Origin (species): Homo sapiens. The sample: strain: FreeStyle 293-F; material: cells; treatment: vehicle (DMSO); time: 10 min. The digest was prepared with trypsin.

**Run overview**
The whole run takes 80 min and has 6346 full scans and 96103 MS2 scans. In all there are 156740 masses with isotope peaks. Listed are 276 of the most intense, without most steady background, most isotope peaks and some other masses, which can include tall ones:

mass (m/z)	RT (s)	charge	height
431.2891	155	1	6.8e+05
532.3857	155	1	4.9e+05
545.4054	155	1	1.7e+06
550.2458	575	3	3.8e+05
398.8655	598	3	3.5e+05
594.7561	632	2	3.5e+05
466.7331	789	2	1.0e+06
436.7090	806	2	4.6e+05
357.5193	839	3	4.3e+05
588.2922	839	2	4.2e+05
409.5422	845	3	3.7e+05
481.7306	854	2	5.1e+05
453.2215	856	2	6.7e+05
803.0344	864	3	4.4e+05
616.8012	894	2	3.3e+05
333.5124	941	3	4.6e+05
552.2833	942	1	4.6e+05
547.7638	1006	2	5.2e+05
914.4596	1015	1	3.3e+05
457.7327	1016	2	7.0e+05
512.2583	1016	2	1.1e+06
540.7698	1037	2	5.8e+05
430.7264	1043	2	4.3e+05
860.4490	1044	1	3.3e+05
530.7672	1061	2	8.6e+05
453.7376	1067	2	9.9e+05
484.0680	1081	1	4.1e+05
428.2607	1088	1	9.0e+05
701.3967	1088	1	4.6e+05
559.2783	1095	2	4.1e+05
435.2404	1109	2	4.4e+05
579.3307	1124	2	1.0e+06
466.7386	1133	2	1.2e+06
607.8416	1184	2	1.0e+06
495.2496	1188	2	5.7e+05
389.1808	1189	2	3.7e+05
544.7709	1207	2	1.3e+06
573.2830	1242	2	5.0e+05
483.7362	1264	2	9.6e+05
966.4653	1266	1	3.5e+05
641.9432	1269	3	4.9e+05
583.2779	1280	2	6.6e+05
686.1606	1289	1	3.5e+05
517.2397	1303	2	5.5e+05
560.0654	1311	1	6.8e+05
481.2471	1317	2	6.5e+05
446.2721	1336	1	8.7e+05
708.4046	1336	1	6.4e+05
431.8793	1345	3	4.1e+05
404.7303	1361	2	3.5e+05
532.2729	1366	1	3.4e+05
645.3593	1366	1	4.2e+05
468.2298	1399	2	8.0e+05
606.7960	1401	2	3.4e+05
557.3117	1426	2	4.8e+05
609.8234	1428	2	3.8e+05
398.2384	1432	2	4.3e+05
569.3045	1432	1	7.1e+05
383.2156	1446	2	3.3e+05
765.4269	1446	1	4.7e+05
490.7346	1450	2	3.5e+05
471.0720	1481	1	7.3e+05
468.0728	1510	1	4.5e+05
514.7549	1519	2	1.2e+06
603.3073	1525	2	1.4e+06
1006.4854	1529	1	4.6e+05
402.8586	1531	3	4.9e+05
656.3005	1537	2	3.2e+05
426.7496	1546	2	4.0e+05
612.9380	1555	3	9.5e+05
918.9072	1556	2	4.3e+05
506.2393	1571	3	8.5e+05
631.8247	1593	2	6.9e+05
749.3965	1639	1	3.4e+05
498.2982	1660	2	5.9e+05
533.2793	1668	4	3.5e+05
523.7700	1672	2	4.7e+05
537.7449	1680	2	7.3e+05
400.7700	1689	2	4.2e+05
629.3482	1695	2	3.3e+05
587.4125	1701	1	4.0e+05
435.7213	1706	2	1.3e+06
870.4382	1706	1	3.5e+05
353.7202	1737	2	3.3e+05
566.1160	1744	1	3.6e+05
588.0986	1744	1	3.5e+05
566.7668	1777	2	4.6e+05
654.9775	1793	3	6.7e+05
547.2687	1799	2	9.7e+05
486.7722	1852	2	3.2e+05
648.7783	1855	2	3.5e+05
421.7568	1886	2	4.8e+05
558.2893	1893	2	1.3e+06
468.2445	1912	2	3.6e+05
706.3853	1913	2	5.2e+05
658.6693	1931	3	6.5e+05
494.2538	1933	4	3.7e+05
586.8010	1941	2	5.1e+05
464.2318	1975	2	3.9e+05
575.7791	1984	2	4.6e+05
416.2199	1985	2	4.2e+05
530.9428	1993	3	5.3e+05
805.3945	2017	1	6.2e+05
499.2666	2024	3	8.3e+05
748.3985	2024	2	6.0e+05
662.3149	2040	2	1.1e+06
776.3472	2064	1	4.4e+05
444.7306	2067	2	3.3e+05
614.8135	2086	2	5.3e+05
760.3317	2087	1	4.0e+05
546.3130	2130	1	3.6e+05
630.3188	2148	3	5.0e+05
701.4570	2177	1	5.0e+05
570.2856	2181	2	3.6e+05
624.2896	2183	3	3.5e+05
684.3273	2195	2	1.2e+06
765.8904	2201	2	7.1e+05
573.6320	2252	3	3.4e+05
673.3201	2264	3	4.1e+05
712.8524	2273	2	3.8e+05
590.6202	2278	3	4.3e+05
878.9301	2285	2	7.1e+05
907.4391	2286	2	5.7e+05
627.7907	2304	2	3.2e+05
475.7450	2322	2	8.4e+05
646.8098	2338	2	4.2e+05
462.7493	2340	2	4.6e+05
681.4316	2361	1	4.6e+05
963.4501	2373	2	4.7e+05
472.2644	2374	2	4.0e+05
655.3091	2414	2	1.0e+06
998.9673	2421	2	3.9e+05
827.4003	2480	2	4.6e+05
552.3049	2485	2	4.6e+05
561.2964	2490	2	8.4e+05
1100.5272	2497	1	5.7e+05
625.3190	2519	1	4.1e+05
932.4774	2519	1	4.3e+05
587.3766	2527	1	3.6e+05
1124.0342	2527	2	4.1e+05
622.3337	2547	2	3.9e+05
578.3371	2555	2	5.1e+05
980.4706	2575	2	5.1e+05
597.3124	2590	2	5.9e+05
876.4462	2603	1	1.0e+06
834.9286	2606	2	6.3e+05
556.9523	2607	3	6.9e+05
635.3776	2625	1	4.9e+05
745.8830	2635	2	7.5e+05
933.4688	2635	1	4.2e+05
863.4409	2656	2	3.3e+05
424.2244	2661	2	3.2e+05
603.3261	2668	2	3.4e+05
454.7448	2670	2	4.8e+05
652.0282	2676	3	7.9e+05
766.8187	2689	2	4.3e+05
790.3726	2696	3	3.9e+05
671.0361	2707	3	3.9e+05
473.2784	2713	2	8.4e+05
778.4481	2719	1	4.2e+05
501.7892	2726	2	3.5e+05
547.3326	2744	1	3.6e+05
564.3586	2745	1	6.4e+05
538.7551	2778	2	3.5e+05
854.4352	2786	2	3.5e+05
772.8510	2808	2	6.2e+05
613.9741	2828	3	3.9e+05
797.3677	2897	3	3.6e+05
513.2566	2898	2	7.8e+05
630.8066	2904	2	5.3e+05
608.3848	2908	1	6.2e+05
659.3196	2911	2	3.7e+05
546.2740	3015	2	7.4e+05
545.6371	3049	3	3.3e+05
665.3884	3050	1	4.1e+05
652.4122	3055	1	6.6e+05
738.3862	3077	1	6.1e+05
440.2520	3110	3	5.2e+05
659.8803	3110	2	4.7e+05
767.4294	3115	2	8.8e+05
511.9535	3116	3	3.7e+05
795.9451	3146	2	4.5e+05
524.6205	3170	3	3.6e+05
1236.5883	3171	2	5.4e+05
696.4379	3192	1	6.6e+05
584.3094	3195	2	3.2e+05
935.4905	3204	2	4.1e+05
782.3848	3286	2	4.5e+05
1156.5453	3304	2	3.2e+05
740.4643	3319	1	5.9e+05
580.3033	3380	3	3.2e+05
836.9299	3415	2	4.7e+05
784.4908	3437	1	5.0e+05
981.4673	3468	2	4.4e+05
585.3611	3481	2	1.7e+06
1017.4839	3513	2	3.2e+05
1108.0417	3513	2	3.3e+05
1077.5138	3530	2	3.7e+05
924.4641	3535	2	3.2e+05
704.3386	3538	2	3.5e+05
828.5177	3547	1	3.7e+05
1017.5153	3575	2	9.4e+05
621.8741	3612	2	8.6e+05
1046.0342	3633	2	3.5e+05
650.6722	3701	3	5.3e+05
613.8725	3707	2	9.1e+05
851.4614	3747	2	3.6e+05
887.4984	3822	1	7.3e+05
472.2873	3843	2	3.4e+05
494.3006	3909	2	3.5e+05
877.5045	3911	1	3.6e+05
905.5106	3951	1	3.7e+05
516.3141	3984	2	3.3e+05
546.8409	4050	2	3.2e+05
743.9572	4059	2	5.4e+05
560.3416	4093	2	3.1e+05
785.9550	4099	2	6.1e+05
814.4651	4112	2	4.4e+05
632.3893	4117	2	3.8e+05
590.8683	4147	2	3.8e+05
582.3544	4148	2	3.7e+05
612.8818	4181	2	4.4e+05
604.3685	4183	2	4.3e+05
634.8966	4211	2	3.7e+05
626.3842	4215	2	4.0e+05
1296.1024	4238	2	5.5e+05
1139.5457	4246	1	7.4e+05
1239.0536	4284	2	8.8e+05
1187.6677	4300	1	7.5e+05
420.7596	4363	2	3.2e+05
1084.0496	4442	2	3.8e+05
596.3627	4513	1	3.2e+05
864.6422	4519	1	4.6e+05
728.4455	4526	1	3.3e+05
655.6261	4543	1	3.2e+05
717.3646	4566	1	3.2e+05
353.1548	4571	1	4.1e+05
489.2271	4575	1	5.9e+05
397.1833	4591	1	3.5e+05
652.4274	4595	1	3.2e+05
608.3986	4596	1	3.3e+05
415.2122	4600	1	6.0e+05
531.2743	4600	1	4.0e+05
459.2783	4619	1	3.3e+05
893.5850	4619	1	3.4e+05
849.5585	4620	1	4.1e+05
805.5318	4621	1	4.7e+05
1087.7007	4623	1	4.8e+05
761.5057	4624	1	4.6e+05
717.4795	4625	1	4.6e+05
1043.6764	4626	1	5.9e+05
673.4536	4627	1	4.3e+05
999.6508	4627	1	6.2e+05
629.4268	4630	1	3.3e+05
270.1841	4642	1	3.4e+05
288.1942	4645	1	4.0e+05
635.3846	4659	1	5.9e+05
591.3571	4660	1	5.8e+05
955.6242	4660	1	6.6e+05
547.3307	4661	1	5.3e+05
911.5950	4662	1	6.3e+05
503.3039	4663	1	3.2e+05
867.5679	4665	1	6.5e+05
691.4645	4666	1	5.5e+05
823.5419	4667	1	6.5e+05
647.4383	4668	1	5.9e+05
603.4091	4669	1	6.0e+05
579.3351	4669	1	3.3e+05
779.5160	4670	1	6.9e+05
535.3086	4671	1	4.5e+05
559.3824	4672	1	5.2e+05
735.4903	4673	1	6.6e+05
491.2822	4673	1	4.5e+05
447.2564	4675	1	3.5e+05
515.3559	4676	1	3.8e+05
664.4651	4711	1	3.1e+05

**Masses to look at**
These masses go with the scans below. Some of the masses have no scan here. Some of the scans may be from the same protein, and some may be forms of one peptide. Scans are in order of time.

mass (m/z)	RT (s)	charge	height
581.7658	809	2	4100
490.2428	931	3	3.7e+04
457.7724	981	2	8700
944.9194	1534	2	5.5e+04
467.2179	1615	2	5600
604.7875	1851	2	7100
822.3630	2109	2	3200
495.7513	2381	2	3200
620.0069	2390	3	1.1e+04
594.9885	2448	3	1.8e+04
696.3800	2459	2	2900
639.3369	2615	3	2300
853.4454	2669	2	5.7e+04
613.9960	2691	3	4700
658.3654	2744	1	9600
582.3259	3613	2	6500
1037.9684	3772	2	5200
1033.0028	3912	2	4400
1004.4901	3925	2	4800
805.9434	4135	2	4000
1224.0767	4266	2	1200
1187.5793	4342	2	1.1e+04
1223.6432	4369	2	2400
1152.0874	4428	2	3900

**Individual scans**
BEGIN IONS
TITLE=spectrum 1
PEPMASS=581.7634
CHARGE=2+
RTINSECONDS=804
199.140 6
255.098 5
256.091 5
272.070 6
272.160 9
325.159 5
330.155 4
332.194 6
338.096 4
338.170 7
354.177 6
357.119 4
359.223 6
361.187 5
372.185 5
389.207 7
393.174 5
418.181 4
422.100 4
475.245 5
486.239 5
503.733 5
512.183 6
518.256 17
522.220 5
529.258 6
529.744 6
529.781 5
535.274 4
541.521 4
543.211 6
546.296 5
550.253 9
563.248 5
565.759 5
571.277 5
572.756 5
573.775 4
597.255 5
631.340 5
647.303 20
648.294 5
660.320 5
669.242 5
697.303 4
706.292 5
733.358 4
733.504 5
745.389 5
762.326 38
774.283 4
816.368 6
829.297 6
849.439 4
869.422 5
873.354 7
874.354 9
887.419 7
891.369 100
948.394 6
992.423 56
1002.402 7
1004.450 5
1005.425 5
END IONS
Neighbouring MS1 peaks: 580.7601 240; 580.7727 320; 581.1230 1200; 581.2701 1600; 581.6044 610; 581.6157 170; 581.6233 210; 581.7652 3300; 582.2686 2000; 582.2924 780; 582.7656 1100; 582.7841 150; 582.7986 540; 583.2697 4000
Match: (+57.02)-LTEDEEGNAK (85%)
Source protein: Pyruvate dehydrogenase protein X component, mitochondrial (PDHX, O00330)
Assigned peaks: b(2) = 272.160 | y(3) = 332.194 | y(4)-NH3 = 372.185 | y(4) = 389.207 | y(5) = 518.256 | prec-H2O 2+ = 572.756 | y(6) = 647.303 | y(7) = 762.326 | y(8)-H2O = 873.354 | y(8)-NH3 = 874.354 | y(8) = 891.369 | y(9) = 992.423

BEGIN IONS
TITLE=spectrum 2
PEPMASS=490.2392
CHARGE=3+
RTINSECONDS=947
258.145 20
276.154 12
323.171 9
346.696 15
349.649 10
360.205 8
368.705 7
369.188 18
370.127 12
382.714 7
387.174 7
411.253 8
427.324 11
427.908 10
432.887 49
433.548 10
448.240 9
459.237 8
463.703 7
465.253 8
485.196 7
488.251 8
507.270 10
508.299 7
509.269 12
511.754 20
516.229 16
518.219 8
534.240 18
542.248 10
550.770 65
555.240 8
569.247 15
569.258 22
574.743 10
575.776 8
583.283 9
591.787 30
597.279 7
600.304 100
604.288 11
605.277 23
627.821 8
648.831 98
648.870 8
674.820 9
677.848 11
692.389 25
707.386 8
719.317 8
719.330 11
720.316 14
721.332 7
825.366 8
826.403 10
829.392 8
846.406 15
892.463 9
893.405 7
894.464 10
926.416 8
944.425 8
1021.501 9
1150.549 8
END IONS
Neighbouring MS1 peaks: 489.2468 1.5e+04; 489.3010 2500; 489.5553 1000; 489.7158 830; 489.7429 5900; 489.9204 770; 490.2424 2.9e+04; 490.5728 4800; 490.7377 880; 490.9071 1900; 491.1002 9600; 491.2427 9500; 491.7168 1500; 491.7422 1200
Match: DGPVRPQNAEEEK (99%)
Source protein: Zinc transporter SLC39A7 (SLC39A7, Q92504)
Assigned peaks: y(2)-H2O = 258.145 | y(2) = 276.154 | y(11) 3+ = 432.887 | b(9)-H2O 2+ = 459.237 | b(5)-H2O = 507.270 | y(4)-H2O = 516.229 | y(4) = 534.240 | y(9) 2+ = 550.770 | y(10)-NH3 2+ = 591.787 | b(11) 2+ = 597.279 | y(10) 2+ = 600.304 | y(5) = 605.277 | y(11) 2+ = 648.831 | y(6) = 719.317 | y(8)-H2O = 926.416 | y(8) = 944.425

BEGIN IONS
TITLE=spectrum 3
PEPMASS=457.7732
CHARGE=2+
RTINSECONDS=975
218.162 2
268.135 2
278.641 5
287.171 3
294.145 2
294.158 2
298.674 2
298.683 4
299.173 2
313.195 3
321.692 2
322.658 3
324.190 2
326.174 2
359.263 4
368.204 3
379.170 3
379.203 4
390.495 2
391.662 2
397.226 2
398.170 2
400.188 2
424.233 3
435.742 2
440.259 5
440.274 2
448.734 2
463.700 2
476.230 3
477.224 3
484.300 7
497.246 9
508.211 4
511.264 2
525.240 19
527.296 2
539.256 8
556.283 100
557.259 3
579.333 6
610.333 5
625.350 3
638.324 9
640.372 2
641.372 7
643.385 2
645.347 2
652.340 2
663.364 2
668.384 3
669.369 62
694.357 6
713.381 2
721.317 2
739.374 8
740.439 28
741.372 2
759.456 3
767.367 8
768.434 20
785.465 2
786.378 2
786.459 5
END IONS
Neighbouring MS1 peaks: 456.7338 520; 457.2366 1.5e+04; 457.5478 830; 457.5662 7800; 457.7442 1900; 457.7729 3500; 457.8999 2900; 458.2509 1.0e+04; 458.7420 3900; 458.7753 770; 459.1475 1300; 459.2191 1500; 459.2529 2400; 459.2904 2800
Match: none found

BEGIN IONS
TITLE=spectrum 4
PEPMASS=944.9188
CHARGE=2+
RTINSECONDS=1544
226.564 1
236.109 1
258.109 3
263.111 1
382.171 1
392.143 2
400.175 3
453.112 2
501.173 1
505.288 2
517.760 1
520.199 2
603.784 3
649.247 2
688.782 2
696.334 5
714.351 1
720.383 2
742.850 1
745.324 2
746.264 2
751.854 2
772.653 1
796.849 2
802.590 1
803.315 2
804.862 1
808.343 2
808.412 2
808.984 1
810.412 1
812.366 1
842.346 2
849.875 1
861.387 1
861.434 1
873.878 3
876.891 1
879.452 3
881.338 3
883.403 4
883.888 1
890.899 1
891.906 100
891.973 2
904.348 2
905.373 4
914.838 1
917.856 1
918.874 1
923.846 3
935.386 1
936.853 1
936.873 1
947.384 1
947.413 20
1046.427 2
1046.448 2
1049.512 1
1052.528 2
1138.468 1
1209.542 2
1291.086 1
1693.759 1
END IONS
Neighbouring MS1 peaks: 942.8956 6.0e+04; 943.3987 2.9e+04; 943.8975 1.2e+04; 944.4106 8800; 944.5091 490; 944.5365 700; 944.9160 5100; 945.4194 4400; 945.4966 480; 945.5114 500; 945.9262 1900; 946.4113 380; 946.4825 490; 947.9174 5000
Match: DFEQEMAMVASSSSLEK (50%)
Source protein: POTE ankyrin domain family member J (POTEJ, P0CG39), if the peptide is right
Assigned peaks: b(3) = 392.143 | b(4) = 520.199 | b(5) = 649.247 | y(15)-H2O 2+ = 804.862 | y(8) = 808.412

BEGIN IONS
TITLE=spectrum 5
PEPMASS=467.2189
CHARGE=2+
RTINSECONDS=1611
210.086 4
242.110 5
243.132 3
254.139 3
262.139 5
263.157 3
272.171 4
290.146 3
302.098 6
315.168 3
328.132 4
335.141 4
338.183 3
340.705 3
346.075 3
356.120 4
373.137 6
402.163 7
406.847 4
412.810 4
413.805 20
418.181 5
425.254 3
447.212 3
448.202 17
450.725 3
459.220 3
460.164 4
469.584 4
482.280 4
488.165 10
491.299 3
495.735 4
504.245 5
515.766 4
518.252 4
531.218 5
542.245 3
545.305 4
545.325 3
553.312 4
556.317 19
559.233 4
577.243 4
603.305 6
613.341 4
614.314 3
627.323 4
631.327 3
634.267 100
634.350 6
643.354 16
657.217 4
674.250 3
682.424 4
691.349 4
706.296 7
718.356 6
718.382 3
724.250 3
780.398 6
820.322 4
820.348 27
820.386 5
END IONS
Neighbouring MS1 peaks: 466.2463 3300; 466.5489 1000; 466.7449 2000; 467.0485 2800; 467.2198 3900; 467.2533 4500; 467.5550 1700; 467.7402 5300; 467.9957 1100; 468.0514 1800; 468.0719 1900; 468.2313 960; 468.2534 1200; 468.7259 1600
Match: LWGEDADK (99%)
Source protein: Replication protein A 70 kDa DNA-binding subunit (RPA1, P27694)
Assigned peaks: y(2) = 262.139 | a(2) = 272.171 | GED internal = 302.098 | y(3)-H2O = 315.168 | GEDA internal = 373.137 | y(7)-NH3 2+ = 402.163 | y(4) = 448.202 | y(5)-H2O = 559.233 | y(5) = 577.243 | y(6) = 634.267 | y(7) = 820.348

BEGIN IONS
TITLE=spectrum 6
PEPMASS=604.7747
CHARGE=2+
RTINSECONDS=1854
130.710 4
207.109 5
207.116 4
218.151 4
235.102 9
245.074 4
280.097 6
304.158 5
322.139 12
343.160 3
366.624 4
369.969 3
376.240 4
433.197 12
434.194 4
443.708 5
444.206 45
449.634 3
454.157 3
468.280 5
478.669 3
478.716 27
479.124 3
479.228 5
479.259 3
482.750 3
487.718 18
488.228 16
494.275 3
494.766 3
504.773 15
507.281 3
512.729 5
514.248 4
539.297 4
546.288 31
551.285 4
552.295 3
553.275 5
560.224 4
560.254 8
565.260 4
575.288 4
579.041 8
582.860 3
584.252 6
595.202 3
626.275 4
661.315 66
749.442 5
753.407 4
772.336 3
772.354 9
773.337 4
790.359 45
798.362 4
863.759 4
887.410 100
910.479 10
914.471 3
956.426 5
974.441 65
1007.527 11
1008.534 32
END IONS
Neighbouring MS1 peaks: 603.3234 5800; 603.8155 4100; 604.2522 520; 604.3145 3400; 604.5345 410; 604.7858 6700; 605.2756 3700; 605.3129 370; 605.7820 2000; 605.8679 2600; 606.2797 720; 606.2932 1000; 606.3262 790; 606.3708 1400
Match: AYSPEDLEER (99%)
Source protein: Gem-associated protein 6 (GEMIN6, Q8WXD5)
Assigned peaks: a(2) = 207.116 | y(2) = 304.158 | b(3) = 322.139 | y(3) = 433.197 | y(7) 2+ = 444.206 | y(8)-H2O 2+ = 478.716 | y(8) 2+ = 487.718 | y(4) = 546.288 | y(9)-H2O 2+ = 560.254 | PEDLE internal = 584.252 | y(5) = 661.315 | y(6)-H2O = 772.354 | y(6)-NH3 = 773.337 | y(6) = 790.359 | y(7) = 887.410 | y(8)-H2O = 956.426 | y(8) = 974.441

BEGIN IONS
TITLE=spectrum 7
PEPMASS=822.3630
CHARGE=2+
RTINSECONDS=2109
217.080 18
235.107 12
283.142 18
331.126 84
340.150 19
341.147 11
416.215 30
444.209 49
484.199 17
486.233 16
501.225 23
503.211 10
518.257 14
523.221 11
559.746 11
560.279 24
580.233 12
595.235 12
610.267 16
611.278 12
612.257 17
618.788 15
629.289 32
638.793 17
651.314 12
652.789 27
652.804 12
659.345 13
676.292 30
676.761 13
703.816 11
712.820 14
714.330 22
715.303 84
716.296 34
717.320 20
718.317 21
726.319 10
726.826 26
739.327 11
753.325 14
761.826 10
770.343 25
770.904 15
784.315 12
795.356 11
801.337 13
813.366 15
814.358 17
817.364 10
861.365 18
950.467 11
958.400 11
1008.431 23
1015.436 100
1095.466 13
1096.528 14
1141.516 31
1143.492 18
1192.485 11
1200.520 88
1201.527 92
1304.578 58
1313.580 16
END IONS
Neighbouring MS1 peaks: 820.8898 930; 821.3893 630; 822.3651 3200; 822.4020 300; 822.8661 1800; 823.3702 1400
Match: SENLGQGDKPDYFSS (99%)
Source protein: Replication protein A 70 kDa DNA-binding subunit (RPA1, P27694)
Assigned peaks: b(2) = 217.080 | FS internal = 235.107 | b(3) = 331.126 | y(3) = 340.150 | a(4) = 416.215 | b(4) = 444.209 | b(5)-NH3 = 484.199 | b(5) = 501.225 | y(4) = 503.211 | PDYF internal = 523.221 | b(6)-H2O = 611.278 | b(6)-NH3 = 612.257 | b(6) = 629.289 | b(12) 2+ = 652.789 | y(13) 2+ = 714.330 | y(6) = 715.303 | b(13)-H2O 2+ = 717.320 | b(13) 2+ = 726.319 | y(14)-NH3 2+ = 770.343 | b(8)-NH3 = 784.315 | b(8) = 801.337 | prec-H2O 2+ = 813.366 | y(8) = 958.400 | y(9) = 1015.436 | b(11) = 1141.516 | y(10) = 1143.492 | y(11) = 1200.520 | y(11) M+1 = 1201.527 | b(12) = 1304.578 | y(12) = 1313.580

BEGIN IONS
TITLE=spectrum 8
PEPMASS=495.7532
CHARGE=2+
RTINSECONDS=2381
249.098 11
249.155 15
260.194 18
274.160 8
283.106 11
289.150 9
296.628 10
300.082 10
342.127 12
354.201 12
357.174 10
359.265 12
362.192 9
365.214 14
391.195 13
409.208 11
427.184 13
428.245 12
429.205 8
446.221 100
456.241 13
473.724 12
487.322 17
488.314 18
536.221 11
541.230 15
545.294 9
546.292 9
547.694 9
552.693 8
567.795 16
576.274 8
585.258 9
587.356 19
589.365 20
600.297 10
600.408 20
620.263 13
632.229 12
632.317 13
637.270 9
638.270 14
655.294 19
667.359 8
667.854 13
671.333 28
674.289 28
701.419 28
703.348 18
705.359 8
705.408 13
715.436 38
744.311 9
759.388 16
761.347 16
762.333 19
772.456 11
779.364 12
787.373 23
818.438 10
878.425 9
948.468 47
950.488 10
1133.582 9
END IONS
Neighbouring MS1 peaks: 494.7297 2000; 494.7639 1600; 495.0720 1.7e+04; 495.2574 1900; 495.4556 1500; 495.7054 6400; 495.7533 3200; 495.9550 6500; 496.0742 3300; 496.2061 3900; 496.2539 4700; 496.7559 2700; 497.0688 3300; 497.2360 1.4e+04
Match: DC(+57.02)DLGAVLK (80%)
Source protein: Pyruvate dehydrogenase protein X component, mitochondrial (PDHX, O00330), if the peptide is right
Assigned peaks: y(2) = 260.194 | y(3) = 359.265 | y(5) = 487.322 | y(6) = 600.408 | b(6) = 632.229 | y(7) = 715.436

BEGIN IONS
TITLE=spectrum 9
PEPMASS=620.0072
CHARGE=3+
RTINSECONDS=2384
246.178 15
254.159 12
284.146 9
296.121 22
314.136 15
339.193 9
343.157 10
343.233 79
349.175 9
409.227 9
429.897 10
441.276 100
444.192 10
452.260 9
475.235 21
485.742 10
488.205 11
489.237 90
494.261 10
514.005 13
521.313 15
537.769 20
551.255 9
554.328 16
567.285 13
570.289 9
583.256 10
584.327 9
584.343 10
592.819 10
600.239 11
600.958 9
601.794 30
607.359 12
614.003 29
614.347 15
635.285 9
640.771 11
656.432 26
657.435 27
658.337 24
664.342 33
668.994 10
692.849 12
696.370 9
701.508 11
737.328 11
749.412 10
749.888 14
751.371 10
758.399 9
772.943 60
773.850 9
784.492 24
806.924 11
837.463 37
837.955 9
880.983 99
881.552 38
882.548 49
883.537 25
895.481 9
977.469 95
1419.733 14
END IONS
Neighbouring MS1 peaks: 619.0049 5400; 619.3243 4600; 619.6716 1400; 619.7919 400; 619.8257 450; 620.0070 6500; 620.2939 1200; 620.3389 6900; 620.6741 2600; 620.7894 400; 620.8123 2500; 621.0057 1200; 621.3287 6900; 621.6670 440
Match: PSEPRPSPEPQISIPVK (99%)
Source protein: Pyruvate dehydrogenase protein X component, mitochondrial (PDHX, O00330)
Assigned peaks: y(2) = 246.178 | PR internal = 254.159 | b(5) 2+ = 284.146 | b(3)-H2O = 296.121 | b(3) = 314.136 | y(3) = 343.233 | y(8) 2+ = 441.276 | b(9) 2+ = 489.237 | b(10) 2+ = 537.769 | y(10) 2+ = 554.328 | b(5) = 567.285 | b(11) 2+ = 601.794 | prec-H2O 3+ = 614.003 | y(6) = 656.432 | b(12) 2+ = 658.337 | b(6) = 664.342 | b(13)-H2O 2+ = 692.849 | b(14)-NH3 2+ = 749.888 | b(7) = 751.371 | b(14) 2+ = 758.399 | y(14) 2+ = 772.943 | y(7) = 784.492 | b(15) 2+ = 806.924 | y(15) 2+ = 837.463 | y(16) 2+ = 880.983 | y(8) = 881.552 | b(9) = 977.469

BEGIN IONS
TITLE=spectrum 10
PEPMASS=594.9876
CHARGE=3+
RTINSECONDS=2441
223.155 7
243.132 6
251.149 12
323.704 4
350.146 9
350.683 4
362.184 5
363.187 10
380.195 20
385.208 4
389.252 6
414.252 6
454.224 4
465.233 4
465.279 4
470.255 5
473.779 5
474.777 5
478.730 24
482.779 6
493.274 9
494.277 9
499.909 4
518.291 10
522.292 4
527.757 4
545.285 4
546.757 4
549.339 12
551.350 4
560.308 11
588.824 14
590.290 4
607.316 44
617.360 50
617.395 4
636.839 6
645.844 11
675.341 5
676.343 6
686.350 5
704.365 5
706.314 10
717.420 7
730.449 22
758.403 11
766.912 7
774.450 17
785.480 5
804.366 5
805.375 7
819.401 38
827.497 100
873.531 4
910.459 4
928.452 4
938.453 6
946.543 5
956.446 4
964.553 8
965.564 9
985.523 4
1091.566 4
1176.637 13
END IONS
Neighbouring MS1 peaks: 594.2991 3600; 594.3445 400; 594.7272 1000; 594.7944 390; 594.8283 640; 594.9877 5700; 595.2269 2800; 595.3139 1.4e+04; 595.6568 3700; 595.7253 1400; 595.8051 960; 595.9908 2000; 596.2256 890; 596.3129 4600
Match: HLEINPDHPIVETLR (99%)
Source protein: Heat shock protein HSP 90-beta (HSP90AB1, P08238)
Assigned peaks: a(2) = 223.155 | LE internal = 243.132 | b(2) = 251.149 | PDH internal = 350.146 | b(3)-H2O = 362.184 | b(3) = 380.195 | y(3) = 389.252 | y(7) 2+ = 414.252 | a(4) = 465.279 | y(8)-H2O 2+ = 473.779 | b(8) 2+ = 478.730 | y(8) 2+ = 482.779 | b(4) = 493.274 | y(4) = 518.291 | y(10) 2+ = 588.824 | b(5)-NH3 = 590.290 | b(5) = 607.316 | y(5) = 617.360 | y(11)-H2O 2+ = 636.839 | y(11) 2+ = 645.844 | b(6)-H2O = 686.350 | b(6) = 704.365 | y(6) = 730.449 | y(13)-NH3 2+ = 758.403 | y(13) 2+ = 766.912 | b(7) = 819.401 | y(7) = 827.497 | b(8)-H2O = 938.453 | y(8)-H2O = 946.543 | b(8) = 956.446 | y(8) = 964.553 | y(8) M+1 = 965.564 | y(10) = 1176.637

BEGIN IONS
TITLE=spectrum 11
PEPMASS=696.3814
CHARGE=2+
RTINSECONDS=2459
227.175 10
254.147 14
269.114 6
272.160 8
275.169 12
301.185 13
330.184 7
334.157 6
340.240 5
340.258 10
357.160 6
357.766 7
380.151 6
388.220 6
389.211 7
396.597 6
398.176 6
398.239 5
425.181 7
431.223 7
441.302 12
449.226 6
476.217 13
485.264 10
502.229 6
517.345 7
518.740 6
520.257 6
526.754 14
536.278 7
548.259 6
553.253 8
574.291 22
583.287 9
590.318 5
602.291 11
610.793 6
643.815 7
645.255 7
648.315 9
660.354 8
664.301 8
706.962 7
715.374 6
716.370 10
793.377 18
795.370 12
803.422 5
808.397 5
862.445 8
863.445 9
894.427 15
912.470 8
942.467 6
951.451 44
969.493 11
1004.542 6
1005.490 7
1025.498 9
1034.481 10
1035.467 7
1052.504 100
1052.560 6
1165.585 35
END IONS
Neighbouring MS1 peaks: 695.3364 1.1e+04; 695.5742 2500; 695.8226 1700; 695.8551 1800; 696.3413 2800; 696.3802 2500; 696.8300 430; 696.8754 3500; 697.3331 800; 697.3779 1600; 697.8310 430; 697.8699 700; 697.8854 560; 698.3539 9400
Match: LLITGTEQFNQK (99%)
Source protein: Golgi-specific brefeldin A-resistance guanine nucleotide exchange factor 1 (GBF1, Q92538)
Assigned peaks: b(2) = 227.175 | ITG-H2O internal = 254.147 | ITG internal = 272.160 | y(2) = 275.169 | b(3) = 340.258 | y(3) = 389.211 | b(4) = 441.302 | y(9) 2+ = 526.754 | y(4) = 536.278 | y(10)-H2O 2+ = 574.291 | y(10) 2+ = 583.287 | y(6) = 793.377 | y(7) = 894.427 | y(8) = 951.451 | y(9)-H2O = 1034.481 | y(9)-NH3 = 1035.467 | y(9) = 1052.504 | y(10) = 1165.585

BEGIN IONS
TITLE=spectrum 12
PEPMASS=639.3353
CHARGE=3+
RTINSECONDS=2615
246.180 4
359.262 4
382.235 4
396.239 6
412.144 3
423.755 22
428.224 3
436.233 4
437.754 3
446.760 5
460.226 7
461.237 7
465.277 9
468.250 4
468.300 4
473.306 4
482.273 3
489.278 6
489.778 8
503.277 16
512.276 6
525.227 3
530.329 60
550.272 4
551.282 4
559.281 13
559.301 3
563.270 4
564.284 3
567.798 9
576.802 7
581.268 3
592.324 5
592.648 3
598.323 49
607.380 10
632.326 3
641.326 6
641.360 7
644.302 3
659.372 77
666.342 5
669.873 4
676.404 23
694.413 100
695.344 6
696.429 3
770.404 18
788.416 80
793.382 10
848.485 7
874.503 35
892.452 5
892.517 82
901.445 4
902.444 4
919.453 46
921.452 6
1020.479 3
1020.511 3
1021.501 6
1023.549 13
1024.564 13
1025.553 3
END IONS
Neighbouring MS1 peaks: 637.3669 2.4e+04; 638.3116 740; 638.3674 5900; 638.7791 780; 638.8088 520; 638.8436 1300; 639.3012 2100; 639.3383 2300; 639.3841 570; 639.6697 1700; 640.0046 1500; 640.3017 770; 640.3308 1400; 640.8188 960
Match: (+57.02)-ILMPSLSPTMEEGNIVK (75%)
Source protein: Pyruvate dehydrogenase protein X component, mitochondrial (PDHX, O00330), if the peptide is right
Assigned peaks: y(2) = 246.180 | y(3) = 359.262 | y(8) 2+ = 460.226 | y(4) = 473.306 | y(5) = 530.329 | y(10)-H2O 2+ = 550.272 | y(10) 2+ = 559.281 | y(6)-H2O = 641.360 | y(6) = 659.372 | y(7)-H2O = 770.404 | y(7) = 788.416 | y(8)-H2O = 901.445 | y(8)-H2O M+1 = 902.444 | y(8) = 919.453 | y(9) = 1020.511

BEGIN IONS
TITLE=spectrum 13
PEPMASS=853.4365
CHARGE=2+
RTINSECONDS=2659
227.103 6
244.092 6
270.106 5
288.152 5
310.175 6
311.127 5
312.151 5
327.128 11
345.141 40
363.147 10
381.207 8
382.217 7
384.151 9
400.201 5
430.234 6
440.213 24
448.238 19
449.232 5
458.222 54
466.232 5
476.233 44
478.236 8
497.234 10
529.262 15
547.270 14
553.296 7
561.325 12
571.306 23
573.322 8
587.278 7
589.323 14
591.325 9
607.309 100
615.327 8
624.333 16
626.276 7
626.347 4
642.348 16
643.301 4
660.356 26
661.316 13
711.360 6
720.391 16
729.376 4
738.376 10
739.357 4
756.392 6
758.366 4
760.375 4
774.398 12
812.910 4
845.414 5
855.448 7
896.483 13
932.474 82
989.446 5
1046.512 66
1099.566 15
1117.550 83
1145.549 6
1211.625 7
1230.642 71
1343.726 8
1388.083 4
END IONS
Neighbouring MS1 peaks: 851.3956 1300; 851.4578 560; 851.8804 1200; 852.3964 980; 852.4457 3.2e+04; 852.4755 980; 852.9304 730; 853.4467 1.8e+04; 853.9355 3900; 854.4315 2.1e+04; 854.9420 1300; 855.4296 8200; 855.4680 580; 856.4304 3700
Match: SSSTIIANPDIPEAYK (99%)
Source protein: Replication protein A 70 kDa DNA-binding subunit (RPA1, P27694)
Assigned peaks: PE internal = 227.103 | b(3)-H2O = 244.092 | y(2) = 310.175 | NPD internal = 327.128 | b(4)-H2O = 345.141 | b(4) = 363.147 | y(3) = 381.207 | NPDI internal = 440.213 | a(5) = 448.238 | b(5)-H2O = 458.222 | b(5) = 476.233 | a(6) = 561.325 | b(6)-H2O = 571.306 | b(6) = 589.323 | y(5) = 607.309 | b(7)-H2O = 642.348 | b(7) = 660.356 | y(6) = 720.391 | b(8)-H2O = 756.392 | b(8) = 774.398 | y(8) = 932.474 | y(9) = 1046.512 | b(11) = 1099.566 | y(10) = 1117.550 | y(11) = 1230.642 | y(12) = 1343.726

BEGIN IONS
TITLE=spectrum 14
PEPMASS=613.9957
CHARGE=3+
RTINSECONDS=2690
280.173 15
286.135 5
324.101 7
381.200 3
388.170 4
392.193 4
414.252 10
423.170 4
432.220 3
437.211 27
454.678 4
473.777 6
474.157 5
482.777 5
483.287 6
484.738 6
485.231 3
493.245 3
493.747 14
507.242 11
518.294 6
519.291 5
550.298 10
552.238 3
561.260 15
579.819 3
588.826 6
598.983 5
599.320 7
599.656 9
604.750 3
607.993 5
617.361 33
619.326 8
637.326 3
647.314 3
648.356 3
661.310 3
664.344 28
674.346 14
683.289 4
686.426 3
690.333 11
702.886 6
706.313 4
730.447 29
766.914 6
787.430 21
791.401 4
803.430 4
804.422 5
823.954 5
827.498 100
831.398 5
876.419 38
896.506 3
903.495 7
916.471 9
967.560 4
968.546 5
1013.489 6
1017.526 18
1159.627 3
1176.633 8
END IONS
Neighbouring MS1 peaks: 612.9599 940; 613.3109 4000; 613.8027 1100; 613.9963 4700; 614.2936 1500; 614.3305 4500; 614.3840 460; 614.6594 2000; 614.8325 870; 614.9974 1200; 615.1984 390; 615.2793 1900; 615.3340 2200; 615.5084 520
Relative to scan 10, this peptide measures about 57.02 Da heavier. Shared peaks include scan 10's y(5), y(6), y(7), y(7) 2+, y(8) 2+, y(10), y(10) 2+ and y(13) 2+. Shifted by that mass: scan 10's b(3) to 437.211, b(4) to 550.298, b(5) to 664.344, b(7) to 876.419, b(8) to 1013.489.
Match: (+57.02)-HLEINPDHPIVETLR (60%); H(+57.02)LEINPDHPIVETLR (10%)
Source protein: Heat shock protein HSP 90-beta (HSP90AB1, P08238), if the peptide is right
Assigned peaks (top candidate): a(2) = 280.173 | b(6) 2+ = 381.200 | y(7) 2+ = 414.252 | b(3) = 437.211 | y(8)-H2O 2+ = 473.777 | y(8) 2+ = 482.777 | b(8) 2+ = 507.242 | y(4) = 518.294 | b(4) = 550.298 | y(10)-H2O 2+ = 579.819 | y(10) 2+ = 588.826 | prec-H2O 3+ = 607.993 | y(5) = 617.361 | y(11)-NH3 2+ = 637.326 | b(5)-NH3 = 647.314 | b(5) = 664.344 | y(6) = 730.447 | y(13) 2+ = 766.914 | y(7) = 827.498 | b(7) = 876.419 | b(8) = 1013.489 | y(10)-NH3 = 1159.627 | y(10) = 1176.633

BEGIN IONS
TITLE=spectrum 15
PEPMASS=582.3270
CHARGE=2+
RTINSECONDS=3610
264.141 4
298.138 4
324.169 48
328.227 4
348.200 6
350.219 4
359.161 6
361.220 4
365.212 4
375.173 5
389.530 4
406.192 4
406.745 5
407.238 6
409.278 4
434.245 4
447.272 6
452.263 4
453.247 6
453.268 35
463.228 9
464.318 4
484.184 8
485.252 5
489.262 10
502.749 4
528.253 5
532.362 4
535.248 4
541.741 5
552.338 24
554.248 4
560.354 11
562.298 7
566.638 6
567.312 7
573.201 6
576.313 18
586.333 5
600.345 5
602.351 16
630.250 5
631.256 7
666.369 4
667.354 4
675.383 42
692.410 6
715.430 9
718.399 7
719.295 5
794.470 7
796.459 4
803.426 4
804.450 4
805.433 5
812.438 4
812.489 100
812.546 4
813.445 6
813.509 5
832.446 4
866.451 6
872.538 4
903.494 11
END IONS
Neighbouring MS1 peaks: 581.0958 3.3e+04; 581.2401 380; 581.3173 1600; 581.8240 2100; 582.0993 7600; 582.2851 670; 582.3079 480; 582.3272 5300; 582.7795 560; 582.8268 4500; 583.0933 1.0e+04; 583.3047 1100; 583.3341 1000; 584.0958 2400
Match: (+57.02)-FFPLIEVNK (65%)
Source protein: Replication protein A 70 kDa DNA-binding subunit (RPA1, P27694), if the peptide is right
Assigned peaks: a(2) = 324.169 | y(7) 2+ = 406.745 | PLIE internal = 453.268 | y(4) = 489.262 | PLIEV internal = 552.338 | b(4) = 562.298 | y(5) = 602.351 | b(5) = 675.383 | y(6) = 715.430 | y(7)-H2O = 794.470 | y(7) = 812.489 | b(7) = 903.494

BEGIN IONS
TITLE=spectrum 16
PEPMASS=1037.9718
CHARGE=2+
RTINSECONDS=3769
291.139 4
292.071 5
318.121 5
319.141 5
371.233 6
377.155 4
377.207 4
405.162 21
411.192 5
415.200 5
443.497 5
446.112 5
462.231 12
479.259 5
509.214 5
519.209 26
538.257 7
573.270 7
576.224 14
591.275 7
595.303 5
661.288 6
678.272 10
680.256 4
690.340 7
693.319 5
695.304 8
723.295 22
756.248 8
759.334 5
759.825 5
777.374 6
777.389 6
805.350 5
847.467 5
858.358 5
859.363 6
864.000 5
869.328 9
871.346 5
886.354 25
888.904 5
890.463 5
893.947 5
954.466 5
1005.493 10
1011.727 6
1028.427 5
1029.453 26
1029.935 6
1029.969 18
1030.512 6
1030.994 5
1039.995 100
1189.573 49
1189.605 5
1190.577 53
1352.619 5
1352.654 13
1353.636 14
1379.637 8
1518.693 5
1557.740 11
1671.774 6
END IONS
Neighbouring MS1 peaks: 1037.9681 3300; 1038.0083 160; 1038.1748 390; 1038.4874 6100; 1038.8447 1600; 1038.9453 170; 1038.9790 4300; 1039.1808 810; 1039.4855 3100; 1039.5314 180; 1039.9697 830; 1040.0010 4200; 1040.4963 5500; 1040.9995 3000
Match: C(+57.02)MINGFYPSDISVEWEK (99%)
Assigned peaks: NGF internal = 319.141 | b(3) = 405.162 | VEW internal = 415.200 | y(3) = 462.231 | b(4) = 519.209 | y(9)-NH3 2+ = 538.257 | y(4)-H2O = 573.270 | b(5) = 576.224 | y(4) = 591.275 | y(5) = 690.340 | a(6) = 695.304 | b(6) = 723.295 | y(6) = 777.374 | a(7) = 858.358 | a(7) M+1 = 859.363 | b(7)-NH3 = 869.328 | b(7) = 886.354 | y(7) = 890.463 | y(8) = 1005.493 | prec-NH3 2+ = 1029.453 | y(10) = 1189.573 | y(10) M+1 = 1190.577 | y(11) = 1352.654

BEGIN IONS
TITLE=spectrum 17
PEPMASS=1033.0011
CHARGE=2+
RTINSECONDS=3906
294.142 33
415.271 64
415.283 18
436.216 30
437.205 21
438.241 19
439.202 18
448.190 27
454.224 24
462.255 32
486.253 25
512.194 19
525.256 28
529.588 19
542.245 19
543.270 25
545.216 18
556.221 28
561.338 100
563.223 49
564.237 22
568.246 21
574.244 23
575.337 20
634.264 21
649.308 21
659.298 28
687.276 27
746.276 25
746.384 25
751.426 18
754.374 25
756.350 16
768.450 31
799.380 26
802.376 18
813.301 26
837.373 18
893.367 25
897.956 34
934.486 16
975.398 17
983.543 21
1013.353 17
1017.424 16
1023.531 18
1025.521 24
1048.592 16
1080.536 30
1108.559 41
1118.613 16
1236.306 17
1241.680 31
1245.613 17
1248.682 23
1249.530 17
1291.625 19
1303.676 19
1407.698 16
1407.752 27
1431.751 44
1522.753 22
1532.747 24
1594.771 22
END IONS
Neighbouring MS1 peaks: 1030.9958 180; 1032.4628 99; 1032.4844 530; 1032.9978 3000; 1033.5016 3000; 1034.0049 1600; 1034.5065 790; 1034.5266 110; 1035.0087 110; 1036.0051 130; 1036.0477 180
Match: (+57.02)-GWFDAEGQALDGVSISDLK (40%)
Source protein: Replication protein A 70 kDa DNA-binding subunit (RPA1, P27694), if the peptide is right
Assigned peaks: b(3) = 448.190 | y(4) = 462.255 | b(4)-H2O = 545.216 | b(4) = 563.223 | y(5) = 575.337 | b(5) = 634.264 | y(14) = 1431.751

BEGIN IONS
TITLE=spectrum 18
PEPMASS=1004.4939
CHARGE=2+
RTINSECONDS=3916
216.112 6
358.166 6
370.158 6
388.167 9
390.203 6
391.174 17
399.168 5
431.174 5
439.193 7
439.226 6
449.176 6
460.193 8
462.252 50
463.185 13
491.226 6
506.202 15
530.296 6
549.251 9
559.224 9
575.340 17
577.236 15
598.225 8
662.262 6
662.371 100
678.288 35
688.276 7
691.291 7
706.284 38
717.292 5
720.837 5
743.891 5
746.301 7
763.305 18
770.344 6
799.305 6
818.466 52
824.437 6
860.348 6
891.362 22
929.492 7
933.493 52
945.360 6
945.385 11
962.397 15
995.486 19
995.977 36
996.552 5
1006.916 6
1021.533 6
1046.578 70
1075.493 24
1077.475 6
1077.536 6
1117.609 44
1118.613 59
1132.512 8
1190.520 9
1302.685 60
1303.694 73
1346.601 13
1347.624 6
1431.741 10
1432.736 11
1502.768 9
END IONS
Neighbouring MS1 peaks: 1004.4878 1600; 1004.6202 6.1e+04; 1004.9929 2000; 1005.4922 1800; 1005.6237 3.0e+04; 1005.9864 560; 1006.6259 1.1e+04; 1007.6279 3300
Match: GWFDAEGQALDGVSISDLK (99%)
Source protein: Replication protein A 70 kDa DNA-binding subunit (RPA1, P27694)
Assigned peaks: a(2) = 216.112 | b(3) = 391.174 | y(4) = 462.252 | FDAE internal = 463.185 | b(4) = 506.202 | b(5)-H2O = 559.224 | y(5) = 575.340 | b(5) = 577.236 | y(6) = 662.371 | a(6) = 678.288 | b(6)-H2O = 688.276 | b(6) = 706.284 | b(7) = 763.305 | y(8) = 818.466 | b(8) = 891.362 | y(9) = 933.493 | b(9)-NH3 = 945.385 | b(9) = 962.397 | prec-H2O 2+ = 995.486 | prec-NH3 2+ = 995.977 | y(10) = 1046.578 | b(10) = 1075.493 | y(11) = 1117.609 | y(11) M+1 = 1118.613 | b(11) = 1190.520 | y(13) = 1302.685 | y(13) M+1 = 1303.694 | b(13) = 1346.601 | y(14) = 1431.741 | y(14) M+1 = 1432.736 | y(15) = 1502.768

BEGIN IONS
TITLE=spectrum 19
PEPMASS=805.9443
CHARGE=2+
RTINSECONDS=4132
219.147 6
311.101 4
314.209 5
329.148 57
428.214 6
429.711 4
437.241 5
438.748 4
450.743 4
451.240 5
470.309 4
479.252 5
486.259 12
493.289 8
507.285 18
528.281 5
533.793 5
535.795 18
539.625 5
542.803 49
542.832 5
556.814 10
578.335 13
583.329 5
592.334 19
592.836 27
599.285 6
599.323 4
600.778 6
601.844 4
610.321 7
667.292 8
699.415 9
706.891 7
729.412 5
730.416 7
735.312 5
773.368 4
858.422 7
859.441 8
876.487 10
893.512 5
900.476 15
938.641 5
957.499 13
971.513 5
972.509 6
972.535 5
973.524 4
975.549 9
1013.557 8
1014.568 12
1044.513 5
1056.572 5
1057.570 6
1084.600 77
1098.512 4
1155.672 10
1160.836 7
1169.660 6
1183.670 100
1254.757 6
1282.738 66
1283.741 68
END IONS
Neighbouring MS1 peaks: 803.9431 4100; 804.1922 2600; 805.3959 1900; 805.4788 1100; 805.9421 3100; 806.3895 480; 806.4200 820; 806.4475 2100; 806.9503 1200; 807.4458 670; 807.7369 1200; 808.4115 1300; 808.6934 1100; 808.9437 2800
Match: IISSDRDLLAVVFY (85%)
Source protein: X-ray repair cross-complementing protein 6 (XRCC6, P12956)
Assigned peaks: b(3) = 314.209 | y(2) = 329.148 | y(3) = 428.214 | b(8) 2+ = 450.743 | b(9) 2+ = 507.285 | b(10)-H2O 2+ = 533.793 | b(10) 2+ = 542.803 | b(11)-H2O 2+ = 583.329 | b(11) 2+ = 592.334 | b(11) 2+ M+1 = 592.836 | b(13)-NH3 2+ = 706.891 | b(8) = 900.476 | b(9) = 1013.557 | b(10) = 1084.600 | a(11) = 1155.672 | b(11) = 1183.670 | b(12) = 1282.738 | b(12) M+1 = 1283.741

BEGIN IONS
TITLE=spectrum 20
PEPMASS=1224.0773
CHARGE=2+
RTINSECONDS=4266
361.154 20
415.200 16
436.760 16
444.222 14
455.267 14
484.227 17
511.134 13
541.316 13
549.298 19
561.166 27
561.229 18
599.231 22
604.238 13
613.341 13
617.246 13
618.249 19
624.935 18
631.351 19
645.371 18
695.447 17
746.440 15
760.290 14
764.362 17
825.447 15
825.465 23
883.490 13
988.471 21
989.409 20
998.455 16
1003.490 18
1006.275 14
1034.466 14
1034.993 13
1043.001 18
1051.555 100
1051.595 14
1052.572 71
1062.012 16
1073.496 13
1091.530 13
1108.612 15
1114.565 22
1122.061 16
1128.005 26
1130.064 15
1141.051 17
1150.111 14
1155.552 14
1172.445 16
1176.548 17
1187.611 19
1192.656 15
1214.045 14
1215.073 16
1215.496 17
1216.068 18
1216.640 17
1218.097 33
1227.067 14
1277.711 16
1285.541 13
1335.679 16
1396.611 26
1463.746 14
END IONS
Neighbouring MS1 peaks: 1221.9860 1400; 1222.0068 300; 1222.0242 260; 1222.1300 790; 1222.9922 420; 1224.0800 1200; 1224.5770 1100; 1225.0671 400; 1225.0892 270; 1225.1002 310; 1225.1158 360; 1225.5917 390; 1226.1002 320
Match: (+57.02)-VFIM(+15.99)DSC(+57.02)DELIPEYLNFIR (35%)
Source protein: Heat shock protein HSP 90-beta (HSP90AB1, P08238), if the peptide is right
Assigned peaks: y(5)-NH3 = 645.371 | y(6) = 825.465 | y(8) = 1051.555 | prec-H2O 2+ = 1215.073 | y(10) = 1277.711 | b(11) = 1396.611

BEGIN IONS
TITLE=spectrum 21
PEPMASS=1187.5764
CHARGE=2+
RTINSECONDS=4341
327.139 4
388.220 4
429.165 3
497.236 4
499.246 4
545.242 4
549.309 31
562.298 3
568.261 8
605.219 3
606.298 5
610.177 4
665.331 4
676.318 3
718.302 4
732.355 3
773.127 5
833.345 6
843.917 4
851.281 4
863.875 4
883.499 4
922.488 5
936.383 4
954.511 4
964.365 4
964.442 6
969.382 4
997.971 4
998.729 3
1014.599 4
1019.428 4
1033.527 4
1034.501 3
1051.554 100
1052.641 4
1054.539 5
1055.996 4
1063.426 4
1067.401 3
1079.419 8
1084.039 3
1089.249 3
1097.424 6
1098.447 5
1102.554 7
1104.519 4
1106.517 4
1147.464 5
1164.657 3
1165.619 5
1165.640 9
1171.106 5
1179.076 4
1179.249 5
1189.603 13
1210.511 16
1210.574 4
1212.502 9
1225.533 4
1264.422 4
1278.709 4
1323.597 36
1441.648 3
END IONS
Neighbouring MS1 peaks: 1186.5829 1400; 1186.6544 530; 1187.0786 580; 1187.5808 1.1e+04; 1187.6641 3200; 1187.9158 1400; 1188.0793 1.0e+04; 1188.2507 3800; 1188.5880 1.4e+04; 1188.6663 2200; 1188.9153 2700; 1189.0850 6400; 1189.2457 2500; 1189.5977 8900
Match: VFIMDSC(+57.02)DELIPEYLNFIR (90%)
Source protein: Heat shock protein HSP 90-beta (HSP90AB1, P08238)
Assigned peaks: y(4) = 549.309 | b(5) = 606.298 | y(7) = 954.511 | y(8)-H2O = 1033.527 | y(8) = 1051.554 | y(17)-NH3 2+ = 1055.996 | b(9)-H2O = 1079.419 | b(9) = 1097.424 | y(9) = 1164.657 | prec-NH3 2+ = 1179.076 | b(10) = 1210.511 | b(11) = 1323.597

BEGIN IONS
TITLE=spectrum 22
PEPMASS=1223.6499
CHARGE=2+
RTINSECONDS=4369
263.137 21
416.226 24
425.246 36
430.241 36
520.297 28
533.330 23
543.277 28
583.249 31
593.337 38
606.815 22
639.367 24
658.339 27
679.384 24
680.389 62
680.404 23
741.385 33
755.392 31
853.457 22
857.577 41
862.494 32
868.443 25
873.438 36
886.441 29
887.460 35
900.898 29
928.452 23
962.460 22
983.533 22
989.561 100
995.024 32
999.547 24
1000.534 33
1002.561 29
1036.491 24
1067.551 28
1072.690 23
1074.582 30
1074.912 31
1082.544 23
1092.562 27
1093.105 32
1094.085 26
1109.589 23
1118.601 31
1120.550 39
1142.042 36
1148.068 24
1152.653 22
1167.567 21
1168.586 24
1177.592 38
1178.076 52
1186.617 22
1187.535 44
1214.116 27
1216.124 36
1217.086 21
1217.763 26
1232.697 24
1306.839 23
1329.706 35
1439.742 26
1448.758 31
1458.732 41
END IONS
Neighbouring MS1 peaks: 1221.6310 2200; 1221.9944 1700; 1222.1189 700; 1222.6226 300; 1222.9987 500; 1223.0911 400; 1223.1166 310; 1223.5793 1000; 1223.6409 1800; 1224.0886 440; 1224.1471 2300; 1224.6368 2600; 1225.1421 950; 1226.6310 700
Match: EVLNSITELSEIEPNVFLRPF (75%)
Source protein: Golgi-specific brefeldin A-resistance guanine nucleotide exchange factor 1 (GBF1, Q92538), if the peptide is right
Assigned peaks: y(2) = 263.137 | b(5) = 543.277 | y(5) = 679.384 | b(8)-H2O = 868.443 | b(8) = 886.441 | y(15)-NH3 2+ = 887.460 | y(8) = 989.561 | b(9) = 999.547 | b(19) 2+ = 1092.562 | y(19) 2+ = 1109.589 | y(9) = 1118.601 | b(13)-H2O = 1439.742

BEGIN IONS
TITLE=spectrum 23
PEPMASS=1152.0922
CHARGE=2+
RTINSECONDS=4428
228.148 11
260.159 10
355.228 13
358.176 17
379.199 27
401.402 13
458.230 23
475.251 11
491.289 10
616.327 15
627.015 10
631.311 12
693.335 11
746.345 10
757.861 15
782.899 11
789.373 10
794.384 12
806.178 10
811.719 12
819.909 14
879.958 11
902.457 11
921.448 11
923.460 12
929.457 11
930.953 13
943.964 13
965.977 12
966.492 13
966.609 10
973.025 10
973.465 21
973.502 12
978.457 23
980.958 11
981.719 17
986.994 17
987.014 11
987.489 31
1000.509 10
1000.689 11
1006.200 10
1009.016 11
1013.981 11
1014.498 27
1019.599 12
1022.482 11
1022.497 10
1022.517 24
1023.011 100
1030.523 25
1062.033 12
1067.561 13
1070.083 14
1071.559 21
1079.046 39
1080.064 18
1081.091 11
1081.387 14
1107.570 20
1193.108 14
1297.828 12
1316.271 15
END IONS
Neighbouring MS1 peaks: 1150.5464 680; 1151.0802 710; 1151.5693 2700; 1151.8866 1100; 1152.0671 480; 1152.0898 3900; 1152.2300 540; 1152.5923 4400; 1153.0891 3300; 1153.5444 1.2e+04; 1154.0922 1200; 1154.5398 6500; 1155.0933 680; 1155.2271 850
Match: VSGYLNLAADLAHNFTDGLAIGA (45%)
Source protein: Zinc transporter SLC39A7 (SLC39A7, Q92504), if the peptide is right
Assigned peaks: y(3) = 260.159 | y(7) = 616.327 | b(18)-H2O 2+ = 921.448 | b(19) 2+ = 986.994 | b(10)-NH3 = 987.489 | b(20)-NH3 2+ = 1013.981 | b(20) 2+ = 1022.517 | y(20) 2+ = 1030.523 | b(21) 2+ = 1079.046 | b(22) 2+ = 1107.570

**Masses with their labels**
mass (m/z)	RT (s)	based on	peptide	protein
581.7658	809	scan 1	(+57.02)-LTEDEEGNAK	PDHX
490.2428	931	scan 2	DGPVRPQNAEEEK	SLC39A7
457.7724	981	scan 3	unlabelled	-
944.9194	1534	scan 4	DFEQEMAMVASSSSLEK (uncertain)	POTEJ, if the peptide is right
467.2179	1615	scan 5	LWGEDADK	RPA1
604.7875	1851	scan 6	AYSPEDLEER	GEMIN6
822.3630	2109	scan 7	SENLGQGDKPDYFSS	RPA1
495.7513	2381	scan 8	DC(+57.02)DLGAVLK (uncertain)	PDHX, if the peptide is right
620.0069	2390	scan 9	PSEPRPSPEPQISIPVK	PDHX
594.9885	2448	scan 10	HLEINPDHPIVETLR	HSP90AB1
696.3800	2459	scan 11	LLITGTEQFNQK	GBF1
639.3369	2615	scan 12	(+57.02)-ILMPSLSPTMEEGNIVK (uncertain)	PDHX, if the peptide is right
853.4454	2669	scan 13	SSSTIIANPDIPEAYK	RPA1
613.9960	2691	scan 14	(+57.02)-HLEINPDHPIVETLR (uncertain)	HSP90AB1, if the peptide is right
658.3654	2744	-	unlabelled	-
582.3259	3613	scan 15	(+57.02)-FFPLIEVNK (uncertain)	RPA1, if the peptide is right
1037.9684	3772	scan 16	C(+57.02)MINGFYPSDISVEWEK	-
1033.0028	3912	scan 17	(+57.02)-GWFDAEGQALDGVSISDLK (only a guess)	RPA1, if the peptide is right
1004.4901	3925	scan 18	GWFDAEGQALDGVSISDLK	RPA1
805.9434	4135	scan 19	IISSDRDLLAVVFY	XRCC6
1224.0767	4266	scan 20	(+57.02)-VFIM(+15.99)DSC(+57.02)DELIPEYLNFIR (only a guess)	HSP90AB1, if the peptide is right
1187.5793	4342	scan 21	VFIMDSC(+57.02)DELIPEYLNFIR	HSP90AB1
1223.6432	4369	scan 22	EVLNSITELSEIEPNVFLRPF (uncertain)	GBF1, if the peptide is right
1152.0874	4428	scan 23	VSGYLNLAADLAHNFTDGLAIGA (only a guess)	SLC39A7, if the peptide is right

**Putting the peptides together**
- Scans 1 and 9: 2 peptides of Pyruvate dehydrogenase protein X component, mitochondrial (PDHX, O00330). These scans cover residues 156-172 and 451-460 of its 501 residues. Scans 8 and 12 may belong here too.
- Scans 5, 7, 13 and 18: 4 peptides of Replication protein A 70 kDa DNA-binding subunit (RPA1, P27694). These scans cover residues 360-367, 395-410, 413-431 and 450-464 of its 616 residues. Scans 15 and 17 may belong here too.
- Scans 10 and 21: 2 peptides of Heat shock protein HSP 90-beta (HSP90AB1, P08238). These scans cover residues 360-378 and 625-639 of its 724 residues. Scans 14 and 20 may belong here too.